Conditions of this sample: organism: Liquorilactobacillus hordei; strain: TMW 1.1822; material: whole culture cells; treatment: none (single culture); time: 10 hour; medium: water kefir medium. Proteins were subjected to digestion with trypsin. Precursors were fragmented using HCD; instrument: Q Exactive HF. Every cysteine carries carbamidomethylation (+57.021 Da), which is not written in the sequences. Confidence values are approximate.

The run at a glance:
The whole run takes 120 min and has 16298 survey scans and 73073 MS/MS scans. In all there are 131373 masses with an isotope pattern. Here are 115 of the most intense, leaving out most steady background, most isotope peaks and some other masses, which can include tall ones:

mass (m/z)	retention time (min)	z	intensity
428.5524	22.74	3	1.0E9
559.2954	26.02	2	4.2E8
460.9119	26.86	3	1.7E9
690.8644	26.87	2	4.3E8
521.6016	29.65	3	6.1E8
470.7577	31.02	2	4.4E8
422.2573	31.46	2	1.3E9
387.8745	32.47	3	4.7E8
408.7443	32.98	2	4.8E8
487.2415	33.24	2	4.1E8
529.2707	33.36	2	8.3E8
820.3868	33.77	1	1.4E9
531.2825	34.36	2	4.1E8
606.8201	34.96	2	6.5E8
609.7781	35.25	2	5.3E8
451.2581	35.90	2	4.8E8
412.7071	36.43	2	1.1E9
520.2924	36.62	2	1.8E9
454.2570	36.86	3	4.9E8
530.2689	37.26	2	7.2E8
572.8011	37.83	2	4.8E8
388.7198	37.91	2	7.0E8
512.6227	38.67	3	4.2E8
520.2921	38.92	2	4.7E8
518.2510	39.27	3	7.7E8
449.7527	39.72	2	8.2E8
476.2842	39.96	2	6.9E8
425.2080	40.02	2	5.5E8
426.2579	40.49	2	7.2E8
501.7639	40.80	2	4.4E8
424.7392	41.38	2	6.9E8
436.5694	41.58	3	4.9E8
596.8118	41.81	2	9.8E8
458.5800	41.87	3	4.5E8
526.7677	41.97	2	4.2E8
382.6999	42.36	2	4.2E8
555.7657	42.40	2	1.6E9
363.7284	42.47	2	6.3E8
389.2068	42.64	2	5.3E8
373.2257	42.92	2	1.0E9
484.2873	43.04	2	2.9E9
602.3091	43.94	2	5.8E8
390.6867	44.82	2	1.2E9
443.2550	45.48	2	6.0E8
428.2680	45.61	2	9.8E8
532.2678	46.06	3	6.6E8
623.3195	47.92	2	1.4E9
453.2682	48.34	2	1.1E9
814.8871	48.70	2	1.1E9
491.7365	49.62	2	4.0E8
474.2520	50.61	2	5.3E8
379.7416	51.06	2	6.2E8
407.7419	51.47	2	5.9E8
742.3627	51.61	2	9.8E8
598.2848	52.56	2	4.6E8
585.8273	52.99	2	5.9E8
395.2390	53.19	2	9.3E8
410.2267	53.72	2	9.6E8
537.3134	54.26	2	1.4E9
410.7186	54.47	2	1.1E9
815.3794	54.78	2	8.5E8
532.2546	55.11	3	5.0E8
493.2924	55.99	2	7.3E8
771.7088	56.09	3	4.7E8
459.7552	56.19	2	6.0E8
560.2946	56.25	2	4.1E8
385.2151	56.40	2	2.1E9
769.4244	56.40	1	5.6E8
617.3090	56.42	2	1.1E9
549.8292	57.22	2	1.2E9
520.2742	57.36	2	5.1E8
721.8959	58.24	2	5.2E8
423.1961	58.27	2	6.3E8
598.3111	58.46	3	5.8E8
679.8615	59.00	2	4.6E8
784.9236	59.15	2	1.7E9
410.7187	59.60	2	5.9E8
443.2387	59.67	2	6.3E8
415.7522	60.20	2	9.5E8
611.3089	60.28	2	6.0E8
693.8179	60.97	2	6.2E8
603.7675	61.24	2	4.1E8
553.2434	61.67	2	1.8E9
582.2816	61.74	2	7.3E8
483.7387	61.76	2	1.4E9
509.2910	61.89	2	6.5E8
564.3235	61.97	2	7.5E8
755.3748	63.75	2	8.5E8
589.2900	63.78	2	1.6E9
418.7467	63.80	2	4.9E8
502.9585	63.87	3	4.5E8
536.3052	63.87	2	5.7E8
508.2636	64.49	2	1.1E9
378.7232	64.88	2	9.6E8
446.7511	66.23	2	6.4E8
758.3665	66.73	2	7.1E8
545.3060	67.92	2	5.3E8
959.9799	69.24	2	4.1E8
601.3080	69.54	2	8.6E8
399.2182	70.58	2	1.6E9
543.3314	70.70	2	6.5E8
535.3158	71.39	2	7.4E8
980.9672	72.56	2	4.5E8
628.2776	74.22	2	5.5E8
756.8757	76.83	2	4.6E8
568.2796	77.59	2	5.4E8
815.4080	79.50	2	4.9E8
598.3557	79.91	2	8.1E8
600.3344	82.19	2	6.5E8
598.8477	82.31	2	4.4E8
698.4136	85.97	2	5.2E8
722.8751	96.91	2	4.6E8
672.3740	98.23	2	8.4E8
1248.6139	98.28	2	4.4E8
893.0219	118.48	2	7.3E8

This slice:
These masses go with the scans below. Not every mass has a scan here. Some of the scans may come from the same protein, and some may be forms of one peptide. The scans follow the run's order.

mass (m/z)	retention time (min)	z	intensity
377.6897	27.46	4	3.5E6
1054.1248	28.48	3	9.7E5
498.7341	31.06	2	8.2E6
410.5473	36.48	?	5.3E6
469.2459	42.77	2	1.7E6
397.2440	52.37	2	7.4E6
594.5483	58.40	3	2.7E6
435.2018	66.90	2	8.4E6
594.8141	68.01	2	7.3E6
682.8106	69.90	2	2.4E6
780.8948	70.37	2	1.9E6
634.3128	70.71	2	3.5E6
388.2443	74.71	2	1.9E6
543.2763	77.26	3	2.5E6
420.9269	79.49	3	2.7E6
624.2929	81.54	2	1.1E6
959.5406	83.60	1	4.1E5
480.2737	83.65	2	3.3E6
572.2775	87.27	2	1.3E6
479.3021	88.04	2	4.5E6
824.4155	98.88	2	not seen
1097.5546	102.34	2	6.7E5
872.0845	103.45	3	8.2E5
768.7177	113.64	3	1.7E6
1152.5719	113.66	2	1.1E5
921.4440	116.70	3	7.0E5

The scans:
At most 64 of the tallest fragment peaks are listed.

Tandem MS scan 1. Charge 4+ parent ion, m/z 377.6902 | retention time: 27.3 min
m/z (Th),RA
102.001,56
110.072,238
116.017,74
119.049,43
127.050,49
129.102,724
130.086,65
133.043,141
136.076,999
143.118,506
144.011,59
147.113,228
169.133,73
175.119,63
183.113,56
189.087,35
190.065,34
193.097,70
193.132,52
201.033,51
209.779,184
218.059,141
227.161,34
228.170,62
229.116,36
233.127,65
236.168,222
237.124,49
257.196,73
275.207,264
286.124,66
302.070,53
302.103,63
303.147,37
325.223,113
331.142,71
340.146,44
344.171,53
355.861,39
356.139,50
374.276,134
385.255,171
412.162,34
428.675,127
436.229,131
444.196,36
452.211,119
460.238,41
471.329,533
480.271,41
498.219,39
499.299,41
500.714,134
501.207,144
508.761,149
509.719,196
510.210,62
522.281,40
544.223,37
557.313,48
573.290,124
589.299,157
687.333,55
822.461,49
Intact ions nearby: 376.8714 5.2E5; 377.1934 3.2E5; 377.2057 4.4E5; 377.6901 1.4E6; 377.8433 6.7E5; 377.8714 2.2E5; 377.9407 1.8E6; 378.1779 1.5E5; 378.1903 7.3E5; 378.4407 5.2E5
Interpreted peaks: no ion series assigned
Ranked matches: not identified

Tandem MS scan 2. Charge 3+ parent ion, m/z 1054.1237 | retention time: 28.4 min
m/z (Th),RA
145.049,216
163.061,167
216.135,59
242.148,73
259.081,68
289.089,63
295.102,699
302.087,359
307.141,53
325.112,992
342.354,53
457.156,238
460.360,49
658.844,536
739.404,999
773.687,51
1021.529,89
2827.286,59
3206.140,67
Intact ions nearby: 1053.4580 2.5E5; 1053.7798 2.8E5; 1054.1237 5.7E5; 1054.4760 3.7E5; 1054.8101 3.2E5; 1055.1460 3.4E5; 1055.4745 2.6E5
Interpreted peaks: no ion series assigned
Ranked matches: not identified

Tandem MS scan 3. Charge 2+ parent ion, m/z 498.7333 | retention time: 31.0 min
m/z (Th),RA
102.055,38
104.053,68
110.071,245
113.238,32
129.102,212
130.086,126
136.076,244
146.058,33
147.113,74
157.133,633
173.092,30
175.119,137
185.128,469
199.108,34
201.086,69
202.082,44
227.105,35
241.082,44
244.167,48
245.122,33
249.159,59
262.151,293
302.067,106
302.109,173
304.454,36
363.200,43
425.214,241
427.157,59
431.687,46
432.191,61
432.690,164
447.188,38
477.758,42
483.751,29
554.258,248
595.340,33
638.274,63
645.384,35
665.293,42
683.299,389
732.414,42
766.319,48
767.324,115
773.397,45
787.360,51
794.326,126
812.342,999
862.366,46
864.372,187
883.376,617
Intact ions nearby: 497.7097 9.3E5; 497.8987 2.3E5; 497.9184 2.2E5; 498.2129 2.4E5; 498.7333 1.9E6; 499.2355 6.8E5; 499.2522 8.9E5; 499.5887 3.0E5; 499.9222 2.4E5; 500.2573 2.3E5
Interpreted peaks: 102.055 (immonium E); 136.076 (immonium Y); 157.133 (a(2)); 173.092 (AE-CO internal); 175.119 (y(1)); 185.128 (b(2)); 201.086 (AE internal); 245.122 (y(2)-NH3); 262.151 (y(2)); 425.214 (y(3)); 554.258 (y(4)); 665.293 (y(5)-H2O); 683.299 (y(5)); 794.326 (y(6)-H2O); 812.342 (y(6)); 883.376 (y(7))
Ranked matches:
* LAEEEYSR [very high]
Source protein: GNAT family N-acetyltransferase (BSQ49_05535, A0A3S6QP07, Liquorilactobacillus hordei)

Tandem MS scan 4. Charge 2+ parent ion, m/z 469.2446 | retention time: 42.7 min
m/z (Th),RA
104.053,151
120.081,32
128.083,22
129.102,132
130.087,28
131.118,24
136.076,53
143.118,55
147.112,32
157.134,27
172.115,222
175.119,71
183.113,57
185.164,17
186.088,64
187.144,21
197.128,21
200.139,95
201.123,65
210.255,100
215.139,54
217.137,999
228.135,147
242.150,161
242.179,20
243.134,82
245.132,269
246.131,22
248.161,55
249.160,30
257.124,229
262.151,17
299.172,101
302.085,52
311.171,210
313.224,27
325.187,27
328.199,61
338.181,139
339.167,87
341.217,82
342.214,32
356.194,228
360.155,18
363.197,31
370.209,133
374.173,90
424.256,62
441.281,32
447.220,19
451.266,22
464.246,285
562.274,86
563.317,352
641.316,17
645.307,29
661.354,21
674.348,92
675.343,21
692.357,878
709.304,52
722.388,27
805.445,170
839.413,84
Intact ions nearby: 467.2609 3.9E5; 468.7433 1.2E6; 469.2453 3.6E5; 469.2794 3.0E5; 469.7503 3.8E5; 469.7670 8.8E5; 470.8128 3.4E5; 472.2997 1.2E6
Interpreted peaks: 104.053 (immonium M); 175.119 (y(1)); 183.113 (VT-H2O internal); 201.123 (VT internal); 215.139 (LE-CO internal); 217.137 (a(2)); 243.134 (LE internal); 245.132 (b(2)); 262.151 (y(2)); 363.197 (y(3)); 374.173 (b(3)); 447.220 (y(4)-NH3); 464.246 (y(4)); 563.317 (y(5)); 674.348 (y(6)-H2O); 675.343 (b(6)); 692.357 (y(6)); 805.445 (y(7))
Ranked matches:
* MLEVTTSR as its M+1 isotope [very high]
Source protein: Peptidase M16 (BSQ49_03345, A0A3Q8C918, Liquorilactobacillus hordei)

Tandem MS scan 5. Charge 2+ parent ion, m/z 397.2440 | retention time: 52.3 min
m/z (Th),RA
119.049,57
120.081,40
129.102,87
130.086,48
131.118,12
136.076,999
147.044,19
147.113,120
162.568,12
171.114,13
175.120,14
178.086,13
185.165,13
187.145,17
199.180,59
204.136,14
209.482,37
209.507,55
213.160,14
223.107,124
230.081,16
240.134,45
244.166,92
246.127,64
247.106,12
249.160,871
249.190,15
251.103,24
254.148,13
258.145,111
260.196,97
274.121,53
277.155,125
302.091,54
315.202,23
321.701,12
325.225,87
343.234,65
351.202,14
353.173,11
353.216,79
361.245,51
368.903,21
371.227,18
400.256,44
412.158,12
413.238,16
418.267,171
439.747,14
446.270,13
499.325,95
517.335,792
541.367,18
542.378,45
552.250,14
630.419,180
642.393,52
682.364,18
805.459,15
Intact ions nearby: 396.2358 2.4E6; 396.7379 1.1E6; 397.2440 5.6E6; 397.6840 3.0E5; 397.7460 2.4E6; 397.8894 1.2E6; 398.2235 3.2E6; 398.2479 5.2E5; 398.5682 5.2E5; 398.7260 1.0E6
Interpreted peaks: 129.102 (y(1)-H2O); 130.086 (y(1)-NH3); 136.076 (immonium Y); 147.113 (y(1)); 185.165 (IV-CO internal); 213.160 (IV internal); 240.134 (VGT-H2O internal); 249.160 (a(2)); 258.145 (VGT internal); 260.196 (y(2)); 277.155 (b(2)); 343.234 (y(3)-H2O); 361.245 (y(3)); 371.227 (IVGT internal); 400.256 (y(4)-H2O); 418.267 (y(4)); 499.325 (y(5)-H2O); 517.335 (y(5)); 630.419 (y(6))
Ranked matches:
* YIVGTIK [very high]
Source protein: GNAT family N-acetyltransferase (BSQ49_05535, A0A3S6QP07, Liquorilactobacillus hordei)

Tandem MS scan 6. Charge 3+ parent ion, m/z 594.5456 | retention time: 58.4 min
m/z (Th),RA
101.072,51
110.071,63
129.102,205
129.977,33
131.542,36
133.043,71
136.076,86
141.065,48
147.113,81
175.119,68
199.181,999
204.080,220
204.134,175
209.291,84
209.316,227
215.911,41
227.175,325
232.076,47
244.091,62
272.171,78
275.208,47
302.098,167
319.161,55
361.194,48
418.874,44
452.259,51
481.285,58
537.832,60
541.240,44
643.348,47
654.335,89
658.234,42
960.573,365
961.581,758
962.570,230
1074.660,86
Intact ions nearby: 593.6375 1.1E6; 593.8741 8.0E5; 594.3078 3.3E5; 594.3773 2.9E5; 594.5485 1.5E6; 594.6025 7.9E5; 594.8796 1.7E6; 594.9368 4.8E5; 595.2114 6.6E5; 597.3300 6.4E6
Interpreted peaks: no ion series assigned
Ranked matches: no confident match

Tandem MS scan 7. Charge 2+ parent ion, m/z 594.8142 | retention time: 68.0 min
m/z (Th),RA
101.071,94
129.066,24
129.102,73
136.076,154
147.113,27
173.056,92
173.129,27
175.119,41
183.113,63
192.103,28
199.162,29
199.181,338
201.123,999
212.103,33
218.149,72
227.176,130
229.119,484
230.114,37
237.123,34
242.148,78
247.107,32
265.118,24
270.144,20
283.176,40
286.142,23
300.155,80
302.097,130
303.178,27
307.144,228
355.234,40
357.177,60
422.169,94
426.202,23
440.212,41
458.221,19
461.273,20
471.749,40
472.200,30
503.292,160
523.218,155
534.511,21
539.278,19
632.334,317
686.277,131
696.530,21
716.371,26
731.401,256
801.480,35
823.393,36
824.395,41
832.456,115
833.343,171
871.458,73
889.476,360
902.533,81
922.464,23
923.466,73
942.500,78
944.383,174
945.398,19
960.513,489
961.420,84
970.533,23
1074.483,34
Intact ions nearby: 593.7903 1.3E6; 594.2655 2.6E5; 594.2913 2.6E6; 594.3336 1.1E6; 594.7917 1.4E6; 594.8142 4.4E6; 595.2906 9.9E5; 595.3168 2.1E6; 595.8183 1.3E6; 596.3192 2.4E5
Interpreted peaks: 101.071 (immonium Q); 129.066 (AG internal); 175.119 (y(1)); 201.123 (a(2)); 212.103 (AGT-H2O internal); 229.119 (b(2)); 230.114 (AGT internal); 242.148 (IQ internal); 300.155 (b(3)); 303.178 (y(2)); 357.177 (b(4)); 440.212 (b(5)-H2O); 458.221 (b(5)); 471.749 (y(9)-H2O++); 503.292 (y(4)); 539.278 (b(6)-H2O); 632.334 (y(5)); 731.401 (y(6)); 832.456 (y(7)); 871.458 (y(8)-H2O); 889.476 (y(8)); 942.500 (y(9)-H2O); 960.513 (y(9))
Ranked matches:
* DIAGTVESIQR [very high]
Source protein: Peptidase M16 (BSQ49_03345, A0A3Q8C918, Liquorilactobacillus hordei)
Likely co-fragmented peptide: ILQFYTDCK, charge 2, m/z 594.29; its peaks: 147.113 (y(1)); 227.176 (b(2)); 307.144 (y(2)); 355.234 (b(3)); 422.169 (y(3)); 523.218 (y(4)); 686.277 (y(5))

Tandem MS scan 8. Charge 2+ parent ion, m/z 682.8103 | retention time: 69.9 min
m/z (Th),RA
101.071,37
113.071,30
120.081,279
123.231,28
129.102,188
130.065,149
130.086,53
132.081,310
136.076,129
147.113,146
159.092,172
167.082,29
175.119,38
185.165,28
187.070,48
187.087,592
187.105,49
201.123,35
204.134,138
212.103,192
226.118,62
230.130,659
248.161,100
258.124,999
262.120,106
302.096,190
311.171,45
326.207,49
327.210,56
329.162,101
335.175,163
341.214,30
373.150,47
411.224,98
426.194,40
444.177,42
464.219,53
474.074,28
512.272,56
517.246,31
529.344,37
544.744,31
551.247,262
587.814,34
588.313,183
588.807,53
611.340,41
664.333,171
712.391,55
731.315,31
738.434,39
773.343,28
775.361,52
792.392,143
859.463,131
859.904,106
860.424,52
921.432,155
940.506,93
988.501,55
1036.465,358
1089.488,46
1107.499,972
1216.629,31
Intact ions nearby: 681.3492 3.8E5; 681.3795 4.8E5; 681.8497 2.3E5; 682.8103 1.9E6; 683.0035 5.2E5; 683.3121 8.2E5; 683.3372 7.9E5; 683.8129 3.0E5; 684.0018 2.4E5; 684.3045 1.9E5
Interpreted peaks: 101.071 (immonium Q); 129.102 (y(1)-H2O); 130.086 (y(1)-NH3); 147.113 (y(1)); 159.092 (immonium W); 187.070 (AD internal); 187.105 (y(2)-NH3); 201.123 (LS internal); 204.134 (y(2)); 230.130 (a(2)); 258.124 (b(2)); 329.162 (b(3)); 335.175 (y(3)); 373.150 (WAD internal); 464.219 (y(4)); 551.247 (y(5)); 664.333 (y(6)); 775.361 (y(7)-NH3); 792.392 (y(7)); 921.432 (y(8)); 1036.465 (y(9)); 1089.488 (y(10)-H2O); 1107.499 (y(10))
Ranked matches:
* AWADEQLSEMGK [very high]
Source protein: Anion permease (BSQ49_01290, A0A3Q8CL54, Liquorilactobacillus hordei)

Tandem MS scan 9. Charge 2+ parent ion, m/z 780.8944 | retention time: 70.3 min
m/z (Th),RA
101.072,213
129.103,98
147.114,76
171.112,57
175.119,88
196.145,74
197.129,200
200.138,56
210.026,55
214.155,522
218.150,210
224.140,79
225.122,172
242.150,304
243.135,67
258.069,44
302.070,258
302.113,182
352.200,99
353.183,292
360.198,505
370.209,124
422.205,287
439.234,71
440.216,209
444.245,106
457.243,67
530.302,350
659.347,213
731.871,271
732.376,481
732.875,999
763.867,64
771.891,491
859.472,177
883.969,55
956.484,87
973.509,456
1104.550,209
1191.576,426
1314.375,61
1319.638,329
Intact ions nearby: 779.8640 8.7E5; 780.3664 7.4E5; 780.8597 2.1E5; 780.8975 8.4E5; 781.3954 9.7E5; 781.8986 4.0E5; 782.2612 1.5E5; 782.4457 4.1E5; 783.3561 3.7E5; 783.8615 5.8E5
Interpreted peaks: 101.072 (a(1)); 171.112 (GI internal); 175.119 (y(1)); 214.155 (a(2)); 224.140 (b(2)-H2O); 225.122 (b(2)-NH3); 242.150 (b(2)); 243.135 (LE internal); 352.200 (b(3)-H2O); 353.183 (b(3)-NH3); 360.198 (y(3)); 370.209 (b(3)); 439.234 (b(4)-H2O); 440.216 (b(4)-NH3); 457.243 (b(4)); 530.302 (y(5)); 659.347 (y(6)); 771.891 (precursor-H2O++); 859.472 (y(8)); 956.484 (y(9)-NH3); 973.509 (y(9)); 1104.550 (y(10)); 1191.576 (y(11)); 1319.638 (y(12))
Ranked matches:
* QIQSMNSLEGIANR [very high]
Source protein: Peptidase M16 (BSQ49_03345, A0A3Q8C918, Liquorilactobacillus hordei)

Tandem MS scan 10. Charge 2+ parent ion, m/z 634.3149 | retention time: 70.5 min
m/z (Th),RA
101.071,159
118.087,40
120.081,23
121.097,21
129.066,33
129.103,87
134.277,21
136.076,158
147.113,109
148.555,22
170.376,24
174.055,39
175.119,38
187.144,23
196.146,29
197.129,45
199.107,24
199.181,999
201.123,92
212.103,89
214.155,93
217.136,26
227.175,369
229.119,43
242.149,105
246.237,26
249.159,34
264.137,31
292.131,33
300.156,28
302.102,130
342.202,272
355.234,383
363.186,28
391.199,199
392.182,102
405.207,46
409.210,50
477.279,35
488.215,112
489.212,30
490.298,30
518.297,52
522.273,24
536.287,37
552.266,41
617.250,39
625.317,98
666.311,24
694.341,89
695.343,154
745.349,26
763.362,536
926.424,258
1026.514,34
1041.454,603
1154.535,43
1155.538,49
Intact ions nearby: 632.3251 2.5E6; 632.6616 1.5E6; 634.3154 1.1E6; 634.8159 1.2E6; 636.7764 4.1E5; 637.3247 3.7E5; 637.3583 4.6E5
Interpreted peaks: 120.081 (immonium F); 129.103 (y(1)-H2O); 136.076 (immonium Y); 147.113 (y(1)); 199.181 (a(2)); 201.123 (ID-CO internal); 212.103 (PN internal); 227.175 (b(2)); 229.119 (ID internal); 342.202 (b(3)); 392.182 (IDY internal); 488.215 (PNFE internal); 552.266 (y(4)); 666.311 (y(5)); 745.349 (y(6)-H2O); 763.362 (y(6)); 926.424 (y(7)); 1041.454 (y(8)); 1154.535 (y(9)); 1155.538 (y(9) isotope)
Ranked matches:
* IIDYPNFEEK [very high]
Source protein: Peptidase M16 (BSQ49_03345, A0A3Q8C918, Liquorilactobacillus hordei)

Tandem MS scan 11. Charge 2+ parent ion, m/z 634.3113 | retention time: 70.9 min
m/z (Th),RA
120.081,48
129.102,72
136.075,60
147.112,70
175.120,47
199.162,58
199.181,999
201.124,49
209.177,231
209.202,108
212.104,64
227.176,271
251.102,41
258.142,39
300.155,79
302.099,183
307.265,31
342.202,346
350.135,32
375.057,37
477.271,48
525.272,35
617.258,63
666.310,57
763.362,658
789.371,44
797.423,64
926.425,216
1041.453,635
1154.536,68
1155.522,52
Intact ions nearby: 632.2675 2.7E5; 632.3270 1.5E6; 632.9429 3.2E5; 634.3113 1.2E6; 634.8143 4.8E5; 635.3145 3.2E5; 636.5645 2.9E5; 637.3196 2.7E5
Same precursor as scan 10 and at about the same time. Recurring here: scan 10's b(2), b(3), y(1), y(5), y(6), y(7), y(8) and y(9).
Interpreted peaks: 120.081 (immonium F); 129.102 (y(1)-H2O); 136.075 (immonium Y); 147.112 (y(1)); 199.181 (a(2)); 212.104 (PN internal); 227.176 (b(2)); 258.142 (y(2)-H2O); 342.202 (b(3)); 617.258 (PNFEE internal); 666.310 (y(5)); 763.362 (y(6)); 926.425 (y(7)); 1041.453 (y(8)); 1154.536 (y(9))
Ranked matches:
* IIDYPNFEEK [very high]
Source protein: Peptidase M16 (BSQ49_03345, A0A3Q8C918, Liquorilactobacillus hordei)

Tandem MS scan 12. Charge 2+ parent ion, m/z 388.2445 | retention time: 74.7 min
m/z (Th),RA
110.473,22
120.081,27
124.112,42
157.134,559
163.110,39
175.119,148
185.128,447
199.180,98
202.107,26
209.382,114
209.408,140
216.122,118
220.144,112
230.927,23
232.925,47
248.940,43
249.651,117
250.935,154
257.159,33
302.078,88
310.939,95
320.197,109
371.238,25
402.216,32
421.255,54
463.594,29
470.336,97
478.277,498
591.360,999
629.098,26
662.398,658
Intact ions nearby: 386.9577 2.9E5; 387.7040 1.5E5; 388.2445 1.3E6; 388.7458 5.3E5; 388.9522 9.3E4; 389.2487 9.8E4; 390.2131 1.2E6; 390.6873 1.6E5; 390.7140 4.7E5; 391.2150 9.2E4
Interpreted peaks: 120.081 (immonium F); 157.134 (a(2)); 175.119 (y(1)); 185.128 (b(2)); 257.159 (y(2)-NH3); 421.255 (y(3)); 478.277 (y(4)); 591.360 (y(5)); 662.398 (y(6))
Ranked matches:
* IALGFVR [very high]
Source protein: Anion permease (BSQ49_01290, A0A3Q8CL54, Liquorilactobacillus hordei)

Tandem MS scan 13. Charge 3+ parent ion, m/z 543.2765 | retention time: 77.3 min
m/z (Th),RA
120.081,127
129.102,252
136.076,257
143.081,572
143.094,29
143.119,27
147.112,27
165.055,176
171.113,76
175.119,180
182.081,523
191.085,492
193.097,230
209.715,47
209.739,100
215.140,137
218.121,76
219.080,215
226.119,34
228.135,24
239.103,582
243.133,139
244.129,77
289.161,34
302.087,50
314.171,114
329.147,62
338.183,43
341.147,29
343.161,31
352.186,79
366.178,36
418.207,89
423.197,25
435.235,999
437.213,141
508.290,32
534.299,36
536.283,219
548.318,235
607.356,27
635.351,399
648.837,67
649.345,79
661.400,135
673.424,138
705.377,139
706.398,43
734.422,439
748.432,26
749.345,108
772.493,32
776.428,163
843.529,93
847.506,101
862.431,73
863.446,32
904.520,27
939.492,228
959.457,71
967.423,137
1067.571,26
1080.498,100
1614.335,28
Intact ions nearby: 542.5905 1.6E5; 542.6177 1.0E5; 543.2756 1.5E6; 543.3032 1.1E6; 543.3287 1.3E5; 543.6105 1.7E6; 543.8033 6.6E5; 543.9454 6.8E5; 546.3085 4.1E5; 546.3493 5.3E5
Interpreted peaks: 136.076 (immonium Y); 175.119 (y(1)); 191.085 (a(2)); 218.121 (y(3)++); 219.080 (b(2)); 338.183 (y(2)); 343.161 (IND internal); 418.207 (y(3)-NH3); 435.235 (y(3)); 534.299 (y(8)++); 548.318 (y(4)); 648.837 (y(10)++); 661.400 (y(5)); 705.377 (y(11)++); 776.428 (y(6)); 939.492 (y(7)); 967.423 (b(8)); 1067.571 (y(8)); 1080.498 (b(9))
Ranked matches:
* SMINDKYDIIPYR [very high]
Source protein: Peptidase M16 (BSQ49_03345, A0A3Q8C918, Liquorilactobacillus hordei)
Likely co-fragmented peptide: LEAVGGVVTLK, charge 2, m/z 543.33; its peaks: 147.112 (y(1)); 243.133 (b(2)); 314.171 (b(3)); 673.424 (y(7)); 772.493 (y(8)); 843.529 (y(9))

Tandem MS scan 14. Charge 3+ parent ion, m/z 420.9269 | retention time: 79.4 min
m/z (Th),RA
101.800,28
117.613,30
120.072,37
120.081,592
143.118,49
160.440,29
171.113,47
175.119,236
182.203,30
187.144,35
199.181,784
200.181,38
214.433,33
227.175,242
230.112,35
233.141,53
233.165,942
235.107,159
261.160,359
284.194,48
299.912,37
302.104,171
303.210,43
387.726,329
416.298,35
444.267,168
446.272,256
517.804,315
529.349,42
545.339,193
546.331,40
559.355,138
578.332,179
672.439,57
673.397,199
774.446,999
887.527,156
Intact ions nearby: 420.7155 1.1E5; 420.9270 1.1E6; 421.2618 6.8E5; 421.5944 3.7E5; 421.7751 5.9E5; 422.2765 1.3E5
Interpreted peaks: no ion series assigned
Ranked matches: none found

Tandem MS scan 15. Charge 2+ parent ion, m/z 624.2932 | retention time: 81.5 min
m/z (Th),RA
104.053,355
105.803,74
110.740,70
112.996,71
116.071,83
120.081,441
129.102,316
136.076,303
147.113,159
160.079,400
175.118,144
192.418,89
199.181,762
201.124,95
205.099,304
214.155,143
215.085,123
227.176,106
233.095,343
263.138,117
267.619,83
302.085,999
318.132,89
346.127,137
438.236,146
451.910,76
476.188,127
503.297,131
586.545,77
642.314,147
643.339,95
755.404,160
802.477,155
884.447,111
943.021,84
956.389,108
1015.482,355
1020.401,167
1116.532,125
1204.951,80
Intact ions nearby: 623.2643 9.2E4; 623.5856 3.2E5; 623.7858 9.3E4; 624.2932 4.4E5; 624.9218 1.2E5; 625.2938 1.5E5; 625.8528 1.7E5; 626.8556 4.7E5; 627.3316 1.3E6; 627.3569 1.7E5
Interpreted peaks: 104.053 (immonium M); 120.081 (immonium F); 129.102 (y(1)-H2O); 136.076 (immonium Y); 147.113 (y(1)); 205.099 (a(2)); 215.085 (b(2)-H2O); 233.095 (b(2)); 346.127 (b(3)-H2O); 438.236 (y(3)); 642.314 (y(5)); 755.404 (y(6)); 884.447 (y(7)); 1015.482 (y(8)); 1116.532 (y(9))
Ranked matches:
* MTMELGFYQK [very high]
Source protein: Aspartate racemase (BSQ49_00550, A0A3S6QLQ3, Liquorilactobacillus hordei)

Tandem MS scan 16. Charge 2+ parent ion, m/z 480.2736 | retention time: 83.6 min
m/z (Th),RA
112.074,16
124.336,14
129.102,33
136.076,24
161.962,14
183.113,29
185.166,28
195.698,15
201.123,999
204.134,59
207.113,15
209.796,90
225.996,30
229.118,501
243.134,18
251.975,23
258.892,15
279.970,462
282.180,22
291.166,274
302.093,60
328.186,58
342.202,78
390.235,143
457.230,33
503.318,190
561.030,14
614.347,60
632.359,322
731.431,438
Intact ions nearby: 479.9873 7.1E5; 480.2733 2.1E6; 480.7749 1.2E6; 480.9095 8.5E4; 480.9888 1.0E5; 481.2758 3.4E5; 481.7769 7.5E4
Interpreted peaks: 129.102 (y(1)-H2O); 201.123 (a(2)); 204.134 (y(2)); 229.118 (b(2)); 243.134 (EL internal); 291.166 (y(3)); 328.186 (b(3)); 342.202 (LVE internal); 390.235 (y(4)); 457.230 (b(4)); 503.318 (y(5)); 614.347 (y(6)-H2O); 632.359 (y(6)); 731.431 (y(7))
Ranked matches:
* DLVELVSGK [very high]
Source protein: Cys-tRNA(Pro)/Cys-tRNA(Cys) deacylase (BSQ49_03320, A0A3S6QN65, Liquorilactobacillus hordei)

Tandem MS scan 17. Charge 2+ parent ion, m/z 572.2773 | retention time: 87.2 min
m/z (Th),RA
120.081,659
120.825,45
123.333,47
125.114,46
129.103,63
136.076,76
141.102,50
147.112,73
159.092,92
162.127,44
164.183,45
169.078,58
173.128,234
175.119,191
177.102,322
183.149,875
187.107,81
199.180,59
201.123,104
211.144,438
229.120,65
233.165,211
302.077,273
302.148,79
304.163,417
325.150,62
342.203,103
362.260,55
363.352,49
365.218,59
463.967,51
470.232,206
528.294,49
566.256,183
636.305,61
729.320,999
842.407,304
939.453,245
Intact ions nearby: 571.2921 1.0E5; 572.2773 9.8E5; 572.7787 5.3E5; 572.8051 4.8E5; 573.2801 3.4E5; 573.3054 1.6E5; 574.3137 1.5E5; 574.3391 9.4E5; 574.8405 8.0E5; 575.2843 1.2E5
Interpreted peaks: 120.081 (immonium F); 136.076 (immonium Y); 175.119 (y(1)); 177.102 (a(2)); 183.149 (PI-CO internal); 211.144 (PI internal); 302.148 (b(3)); 304.163 (y(2)); 470.232 (y(7)++); 566.256 (y(4)); 636.305 (PIYFD internal); 729.320 (y(5)); 842.407 (y(6)); 939.453 (y(7))
Ranked matches:
* GFPIYFDER [very high]
Source protein: Cys-tRNA(Pro)/Cys-tRNA(Cys) deacylase (BSQ49_03320, A0A3S6QN65, Liquorilactobacillus hordei)

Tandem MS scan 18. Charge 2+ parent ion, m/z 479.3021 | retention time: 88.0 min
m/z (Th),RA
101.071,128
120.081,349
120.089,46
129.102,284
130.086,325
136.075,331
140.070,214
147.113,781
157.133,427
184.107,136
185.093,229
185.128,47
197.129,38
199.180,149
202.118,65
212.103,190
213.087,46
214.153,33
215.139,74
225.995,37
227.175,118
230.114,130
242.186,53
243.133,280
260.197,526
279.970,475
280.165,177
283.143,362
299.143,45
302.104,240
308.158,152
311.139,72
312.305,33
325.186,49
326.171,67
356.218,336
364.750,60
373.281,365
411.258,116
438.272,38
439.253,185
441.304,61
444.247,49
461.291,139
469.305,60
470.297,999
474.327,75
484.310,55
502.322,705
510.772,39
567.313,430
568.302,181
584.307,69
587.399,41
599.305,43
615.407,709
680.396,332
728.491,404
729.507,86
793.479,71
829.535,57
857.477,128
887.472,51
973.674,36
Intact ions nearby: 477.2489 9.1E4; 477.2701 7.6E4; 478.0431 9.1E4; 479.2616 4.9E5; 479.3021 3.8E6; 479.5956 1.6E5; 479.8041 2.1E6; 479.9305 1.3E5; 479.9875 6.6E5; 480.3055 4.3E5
Interpreted peaks: 101.071 (a(1)); 129.102 (y(1)-H2O); 130.086 (y(1)-NH3); 147.113 (y(1)); 197.129 (TL-H2O internal); 199.180 (LL-CO internal); 202.118 (a(2)); 212.103 (b(2)-H2O); 213.087 (b(2)-NH3); 215.139 (TL internal); 227.175 (LL internal); 230.114 (b(2)); 242.186 (y(2)-H2O); 243.133 (LE internal); 260.197 (y(2)); 325.186 (b(3)-H2O); 326.171 (b(3)-NH3); 356.218 (LLE internal); 364.750 (y(6)++); 373.281 (y(3)); 438.272 (b(4)-H2O); 439.253 (b(4)-NH3); 469.305 (LLEI internal); 470.297 (precursor-H2O++); 484.310 (y(4)-H2O); 502.322 (y(4)); 567.313 (b(5)-H2O); 568.302 (b(5)-NH3); 615.407 (y(5)); 680.396 (b(6)-H2O); 728.491 (y(6)); 793.479 (b(7)-H2O); 829.535 (y(7))
Ranked matches:
* QTLLEIIK [very high]
Source protein: Aspartate racemase (BSQ49_00550, A0A3S6QLQ3, Liquorilactobacillus hordei)

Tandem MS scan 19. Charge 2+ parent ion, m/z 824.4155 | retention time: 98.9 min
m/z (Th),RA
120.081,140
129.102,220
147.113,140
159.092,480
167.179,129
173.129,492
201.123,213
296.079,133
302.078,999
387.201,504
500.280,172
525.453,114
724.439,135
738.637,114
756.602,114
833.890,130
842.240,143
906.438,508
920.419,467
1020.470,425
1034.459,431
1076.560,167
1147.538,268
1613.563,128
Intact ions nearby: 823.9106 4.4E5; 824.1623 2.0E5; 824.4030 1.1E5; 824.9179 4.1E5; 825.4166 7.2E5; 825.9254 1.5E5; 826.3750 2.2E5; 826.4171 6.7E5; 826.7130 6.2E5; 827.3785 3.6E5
Interpreted peaks: no ion series assigned
Ranked matches: none found

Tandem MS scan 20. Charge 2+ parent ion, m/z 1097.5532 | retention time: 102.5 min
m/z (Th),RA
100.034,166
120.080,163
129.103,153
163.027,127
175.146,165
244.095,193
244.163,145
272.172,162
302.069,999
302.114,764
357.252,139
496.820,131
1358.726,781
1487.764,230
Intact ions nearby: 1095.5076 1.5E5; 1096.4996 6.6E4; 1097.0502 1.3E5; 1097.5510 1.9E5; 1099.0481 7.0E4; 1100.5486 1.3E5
Interpreted peaks: 120.080 (immonium F); 129.103 (y(1)-H2O); 244.163 (y(2)); 357.252 (y(3)); 1358.726 (y(12)); 1487.764 (y(13))
Ranked matches:
* AMNEFIEPDNVSVYQVLPK as its M+1 isotope [low]
Source protein: Peptidase M16 (BSQ49_03345, A0A3Q8C918, Liquorilactobacillus hordei), if the peptide is right

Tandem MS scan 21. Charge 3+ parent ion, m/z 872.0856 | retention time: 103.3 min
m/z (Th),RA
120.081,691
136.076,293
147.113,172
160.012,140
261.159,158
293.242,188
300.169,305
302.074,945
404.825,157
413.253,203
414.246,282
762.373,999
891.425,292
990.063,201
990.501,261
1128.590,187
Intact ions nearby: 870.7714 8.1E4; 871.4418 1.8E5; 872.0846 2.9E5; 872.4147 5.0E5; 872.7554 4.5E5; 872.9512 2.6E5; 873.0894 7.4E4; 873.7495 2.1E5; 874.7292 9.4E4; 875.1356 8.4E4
Interpreted peaks: 120.081 (immonium F); 136.076 (immonium Y); 147.113 (y(1)); 261.159 (y(2)); 762.373 (y(6)); 891.425 (y(7)); 990.501 (y(8)); 1128.590 (b(10))
Ranked matches:
* NKVNPEDAFIYDFAVEPEFQNK [high]
Source protein: GNAT family N-acetyltransferase (BSQ49_05535, A0A3S6QP07, Liquorilactobacillus hordei)

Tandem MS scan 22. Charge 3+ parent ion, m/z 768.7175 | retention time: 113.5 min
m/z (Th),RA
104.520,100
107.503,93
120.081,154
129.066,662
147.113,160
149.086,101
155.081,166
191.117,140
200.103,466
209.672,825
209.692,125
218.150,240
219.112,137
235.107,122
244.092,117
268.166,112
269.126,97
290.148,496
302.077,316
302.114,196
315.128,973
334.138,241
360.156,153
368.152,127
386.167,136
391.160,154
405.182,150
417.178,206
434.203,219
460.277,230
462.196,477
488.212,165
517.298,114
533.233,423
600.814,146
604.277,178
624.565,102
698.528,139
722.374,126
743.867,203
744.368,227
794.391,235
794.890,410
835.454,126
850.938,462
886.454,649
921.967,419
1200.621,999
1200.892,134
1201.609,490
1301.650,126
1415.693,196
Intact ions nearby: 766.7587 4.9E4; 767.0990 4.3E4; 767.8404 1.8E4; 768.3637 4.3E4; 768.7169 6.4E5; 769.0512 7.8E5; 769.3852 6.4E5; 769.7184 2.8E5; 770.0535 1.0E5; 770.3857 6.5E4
Interpreted peaks: 120.081 (immonium F); 129.066 (b(2)); 147.113 (y(1)); 191.117 (FA-CO internal); 200.103 (b(3)); 218.150 (y(2)); 219.112 (FA internal); 244.092 (GAD internal); 290.148 (FAA internal); 315.128 (b(4)); 334.138 (ADF internal); 391.160 (GADF internal); 434.203 (a(5)); 460.277 (y(4)); 462.196 (b(5)); 533.233 (b(6)); 600.814 (y(10)++); 604.277 (b(7)); 722.374 (y(6)); 743.867 (y(13)++); 744.368 (y(13)++ isotope); 794.391 (y(14)++); 794.890 (y(14)++ isotope); 835.454 (y(7)); 850.938 (y(15)++); 886.454 (y(16)++); 921.967 (y(17)++); 1200.621 (y(10)); 1301.650 (y(11)); 1415.693 (y(12))
Ranked matches:
* AGADFAALTANTPHMIFDELAK [very high]
Source protein: Aspartate racemase (BSQ49_00550, A0A3S6QLQ3, Liquorilactobacillus hordei)

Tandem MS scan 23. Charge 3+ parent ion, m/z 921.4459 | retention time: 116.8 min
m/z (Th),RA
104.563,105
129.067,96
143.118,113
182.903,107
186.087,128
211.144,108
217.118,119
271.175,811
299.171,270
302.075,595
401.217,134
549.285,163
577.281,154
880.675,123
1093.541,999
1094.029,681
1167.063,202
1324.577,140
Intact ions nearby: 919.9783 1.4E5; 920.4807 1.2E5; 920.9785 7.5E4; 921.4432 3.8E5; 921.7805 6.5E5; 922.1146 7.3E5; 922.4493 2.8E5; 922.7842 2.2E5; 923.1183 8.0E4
Interpreted peaks: 129.067 (b(2)); 186.087 (b(3)); 271.175 (a(4)); 299.171 (b(4)); 549.285 (a(6)); 577.281 (b(6)); 1167.063 (y(21)++); 1324.577 (y(12))
Ranked matches:
* AGGIMFPIINSLSHSFGSSPEDNTQR [low]
Source protein: Anion permease (BSQ49_01290, A0A3Q8CL54, Liquorilactobacillus hordei), if the peptide is right

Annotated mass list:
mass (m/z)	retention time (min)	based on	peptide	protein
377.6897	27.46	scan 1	unknown	-
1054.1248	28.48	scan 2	unknown	-
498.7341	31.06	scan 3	LAEEEYSR	GNAT family N-acetyltransferase (A0A3S6QP07)
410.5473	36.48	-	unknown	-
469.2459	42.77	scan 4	MLEVTTSR as its M+1 isotope	Peptidase M16 (A0A3Q8C918)
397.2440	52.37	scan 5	YIVGTIK	GNAT family N-acetyltransferase (A0A3S6QP07)
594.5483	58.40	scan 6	unknown	-
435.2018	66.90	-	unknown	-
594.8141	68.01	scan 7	DIAGTVESIQR	Peptidase M16 (A0A3Q8C918)
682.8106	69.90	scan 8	AWADEQLSEMGK	Anion permease (A0A3Q8CL54)
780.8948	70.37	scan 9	QIQSMNSLEGIANR	Peptidase M16 (A0A3Q8C918)
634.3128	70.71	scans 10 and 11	IIDYPNFEEK	Peptidase M16 (A0A3Q8C918)
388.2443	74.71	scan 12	IALGFVR	Anion permease (A0A3Q8CL54)
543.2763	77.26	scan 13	SMINDKYDIIPYR	Peptidase M16 (A0A3Q8C918)
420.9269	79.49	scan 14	unknown	-
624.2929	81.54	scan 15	MTMELGFYQK	Aspartate racemase (A0A3S6QLQ3)
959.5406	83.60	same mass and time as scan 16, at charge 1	DLVELVSGK	Cys-tRNA(Pro)/Cys-tRNA(Cys) deacylase (A0A3S6QN65)
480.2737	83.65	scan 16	DLVELVSGK	Cys-tRNA(Pro)/Cys-tRNA(Cys) deacylase (A0A3S6QN65)
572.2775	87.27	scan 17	GFPIYFDER	Cys-tRNA(Pro)/Cys-tRNA(Cys) deacylase (A0A3S6QN65)
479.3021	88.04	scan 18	QTLLEIIK	Aspartate racemase (A0A3S6QLQ3)
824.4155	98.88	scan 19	unknown	-
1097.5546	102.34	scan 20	AMNEFIEPDNVSVYQVLPK as its M+1 isotope (uncertain)	Peptidase M16 (A0A3Q8C918), if the peptide is right
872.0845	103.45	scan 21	NKVNPEDAFIYDFAVEPEFQNK	GNAT family N-acetyltransferase (A0A3S6QP07)
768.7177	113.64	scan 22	AGADFAALTANTPHMIFDELAK	Aspartate racemase (A0A3S6QLQ3)
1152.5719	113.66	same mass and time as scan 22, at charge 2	AGADFAALTANTPHMIFDELAK	Aspartate racemase (A0A3S6QLQ3)
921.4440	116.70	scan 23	AGGIMFPIINSLSHSFGSSPEDNTQR (uncertain)	Anion permease (A0A3Q8CL54), if the peptide is right

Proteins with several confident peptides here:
- Scans 3, 5 and 21: 3 peptides of GNAT family N-acetyltransferase (BSQ49_05535, A0A3S6QP07, Liquorilactobacillus hordei). These scans cover residues 15-21, 41-48 and 79-100 of its 153 residues.
- Scans 4, 7, 9, 10, 11 and 13: 5 peptides of Peptidase M16 (BSQ49_03345, A0A3Q8C918, Liquorilactobacillus hordei). These scans cover residues 3-12, 171-181, 237-257 and 369-382 of its 433 residues. Scan 20 may belong here too.
- Scans 8 and 12: 2 peptides of Anion permease (BSQ49_01290, A0A3Q8CL54, Liquorilactobacillus hordei). These scans cover residues 109-115 and 253-264 of its 471 residues. Scan 23 may belong here too.
- Scans 15, 18 and 22: 3 peptides of Aspartate racemase (BSQ49_00550, A0A3S6QLQ3, Liquorilactobacillus hordei). These scans cover residues 73-94, 126-135 and 174-181 of its 230 residues.
- Scans 16 and 17: 2 peptides of Cys-tRNA(Pro)/Cys-tRNA(Cys) deacylase (BSQ49_03320, A0A3S6QN65, Liquorilactobacillus hordei). These scans cover residues 120-128 and 152-160 of its 165 residues.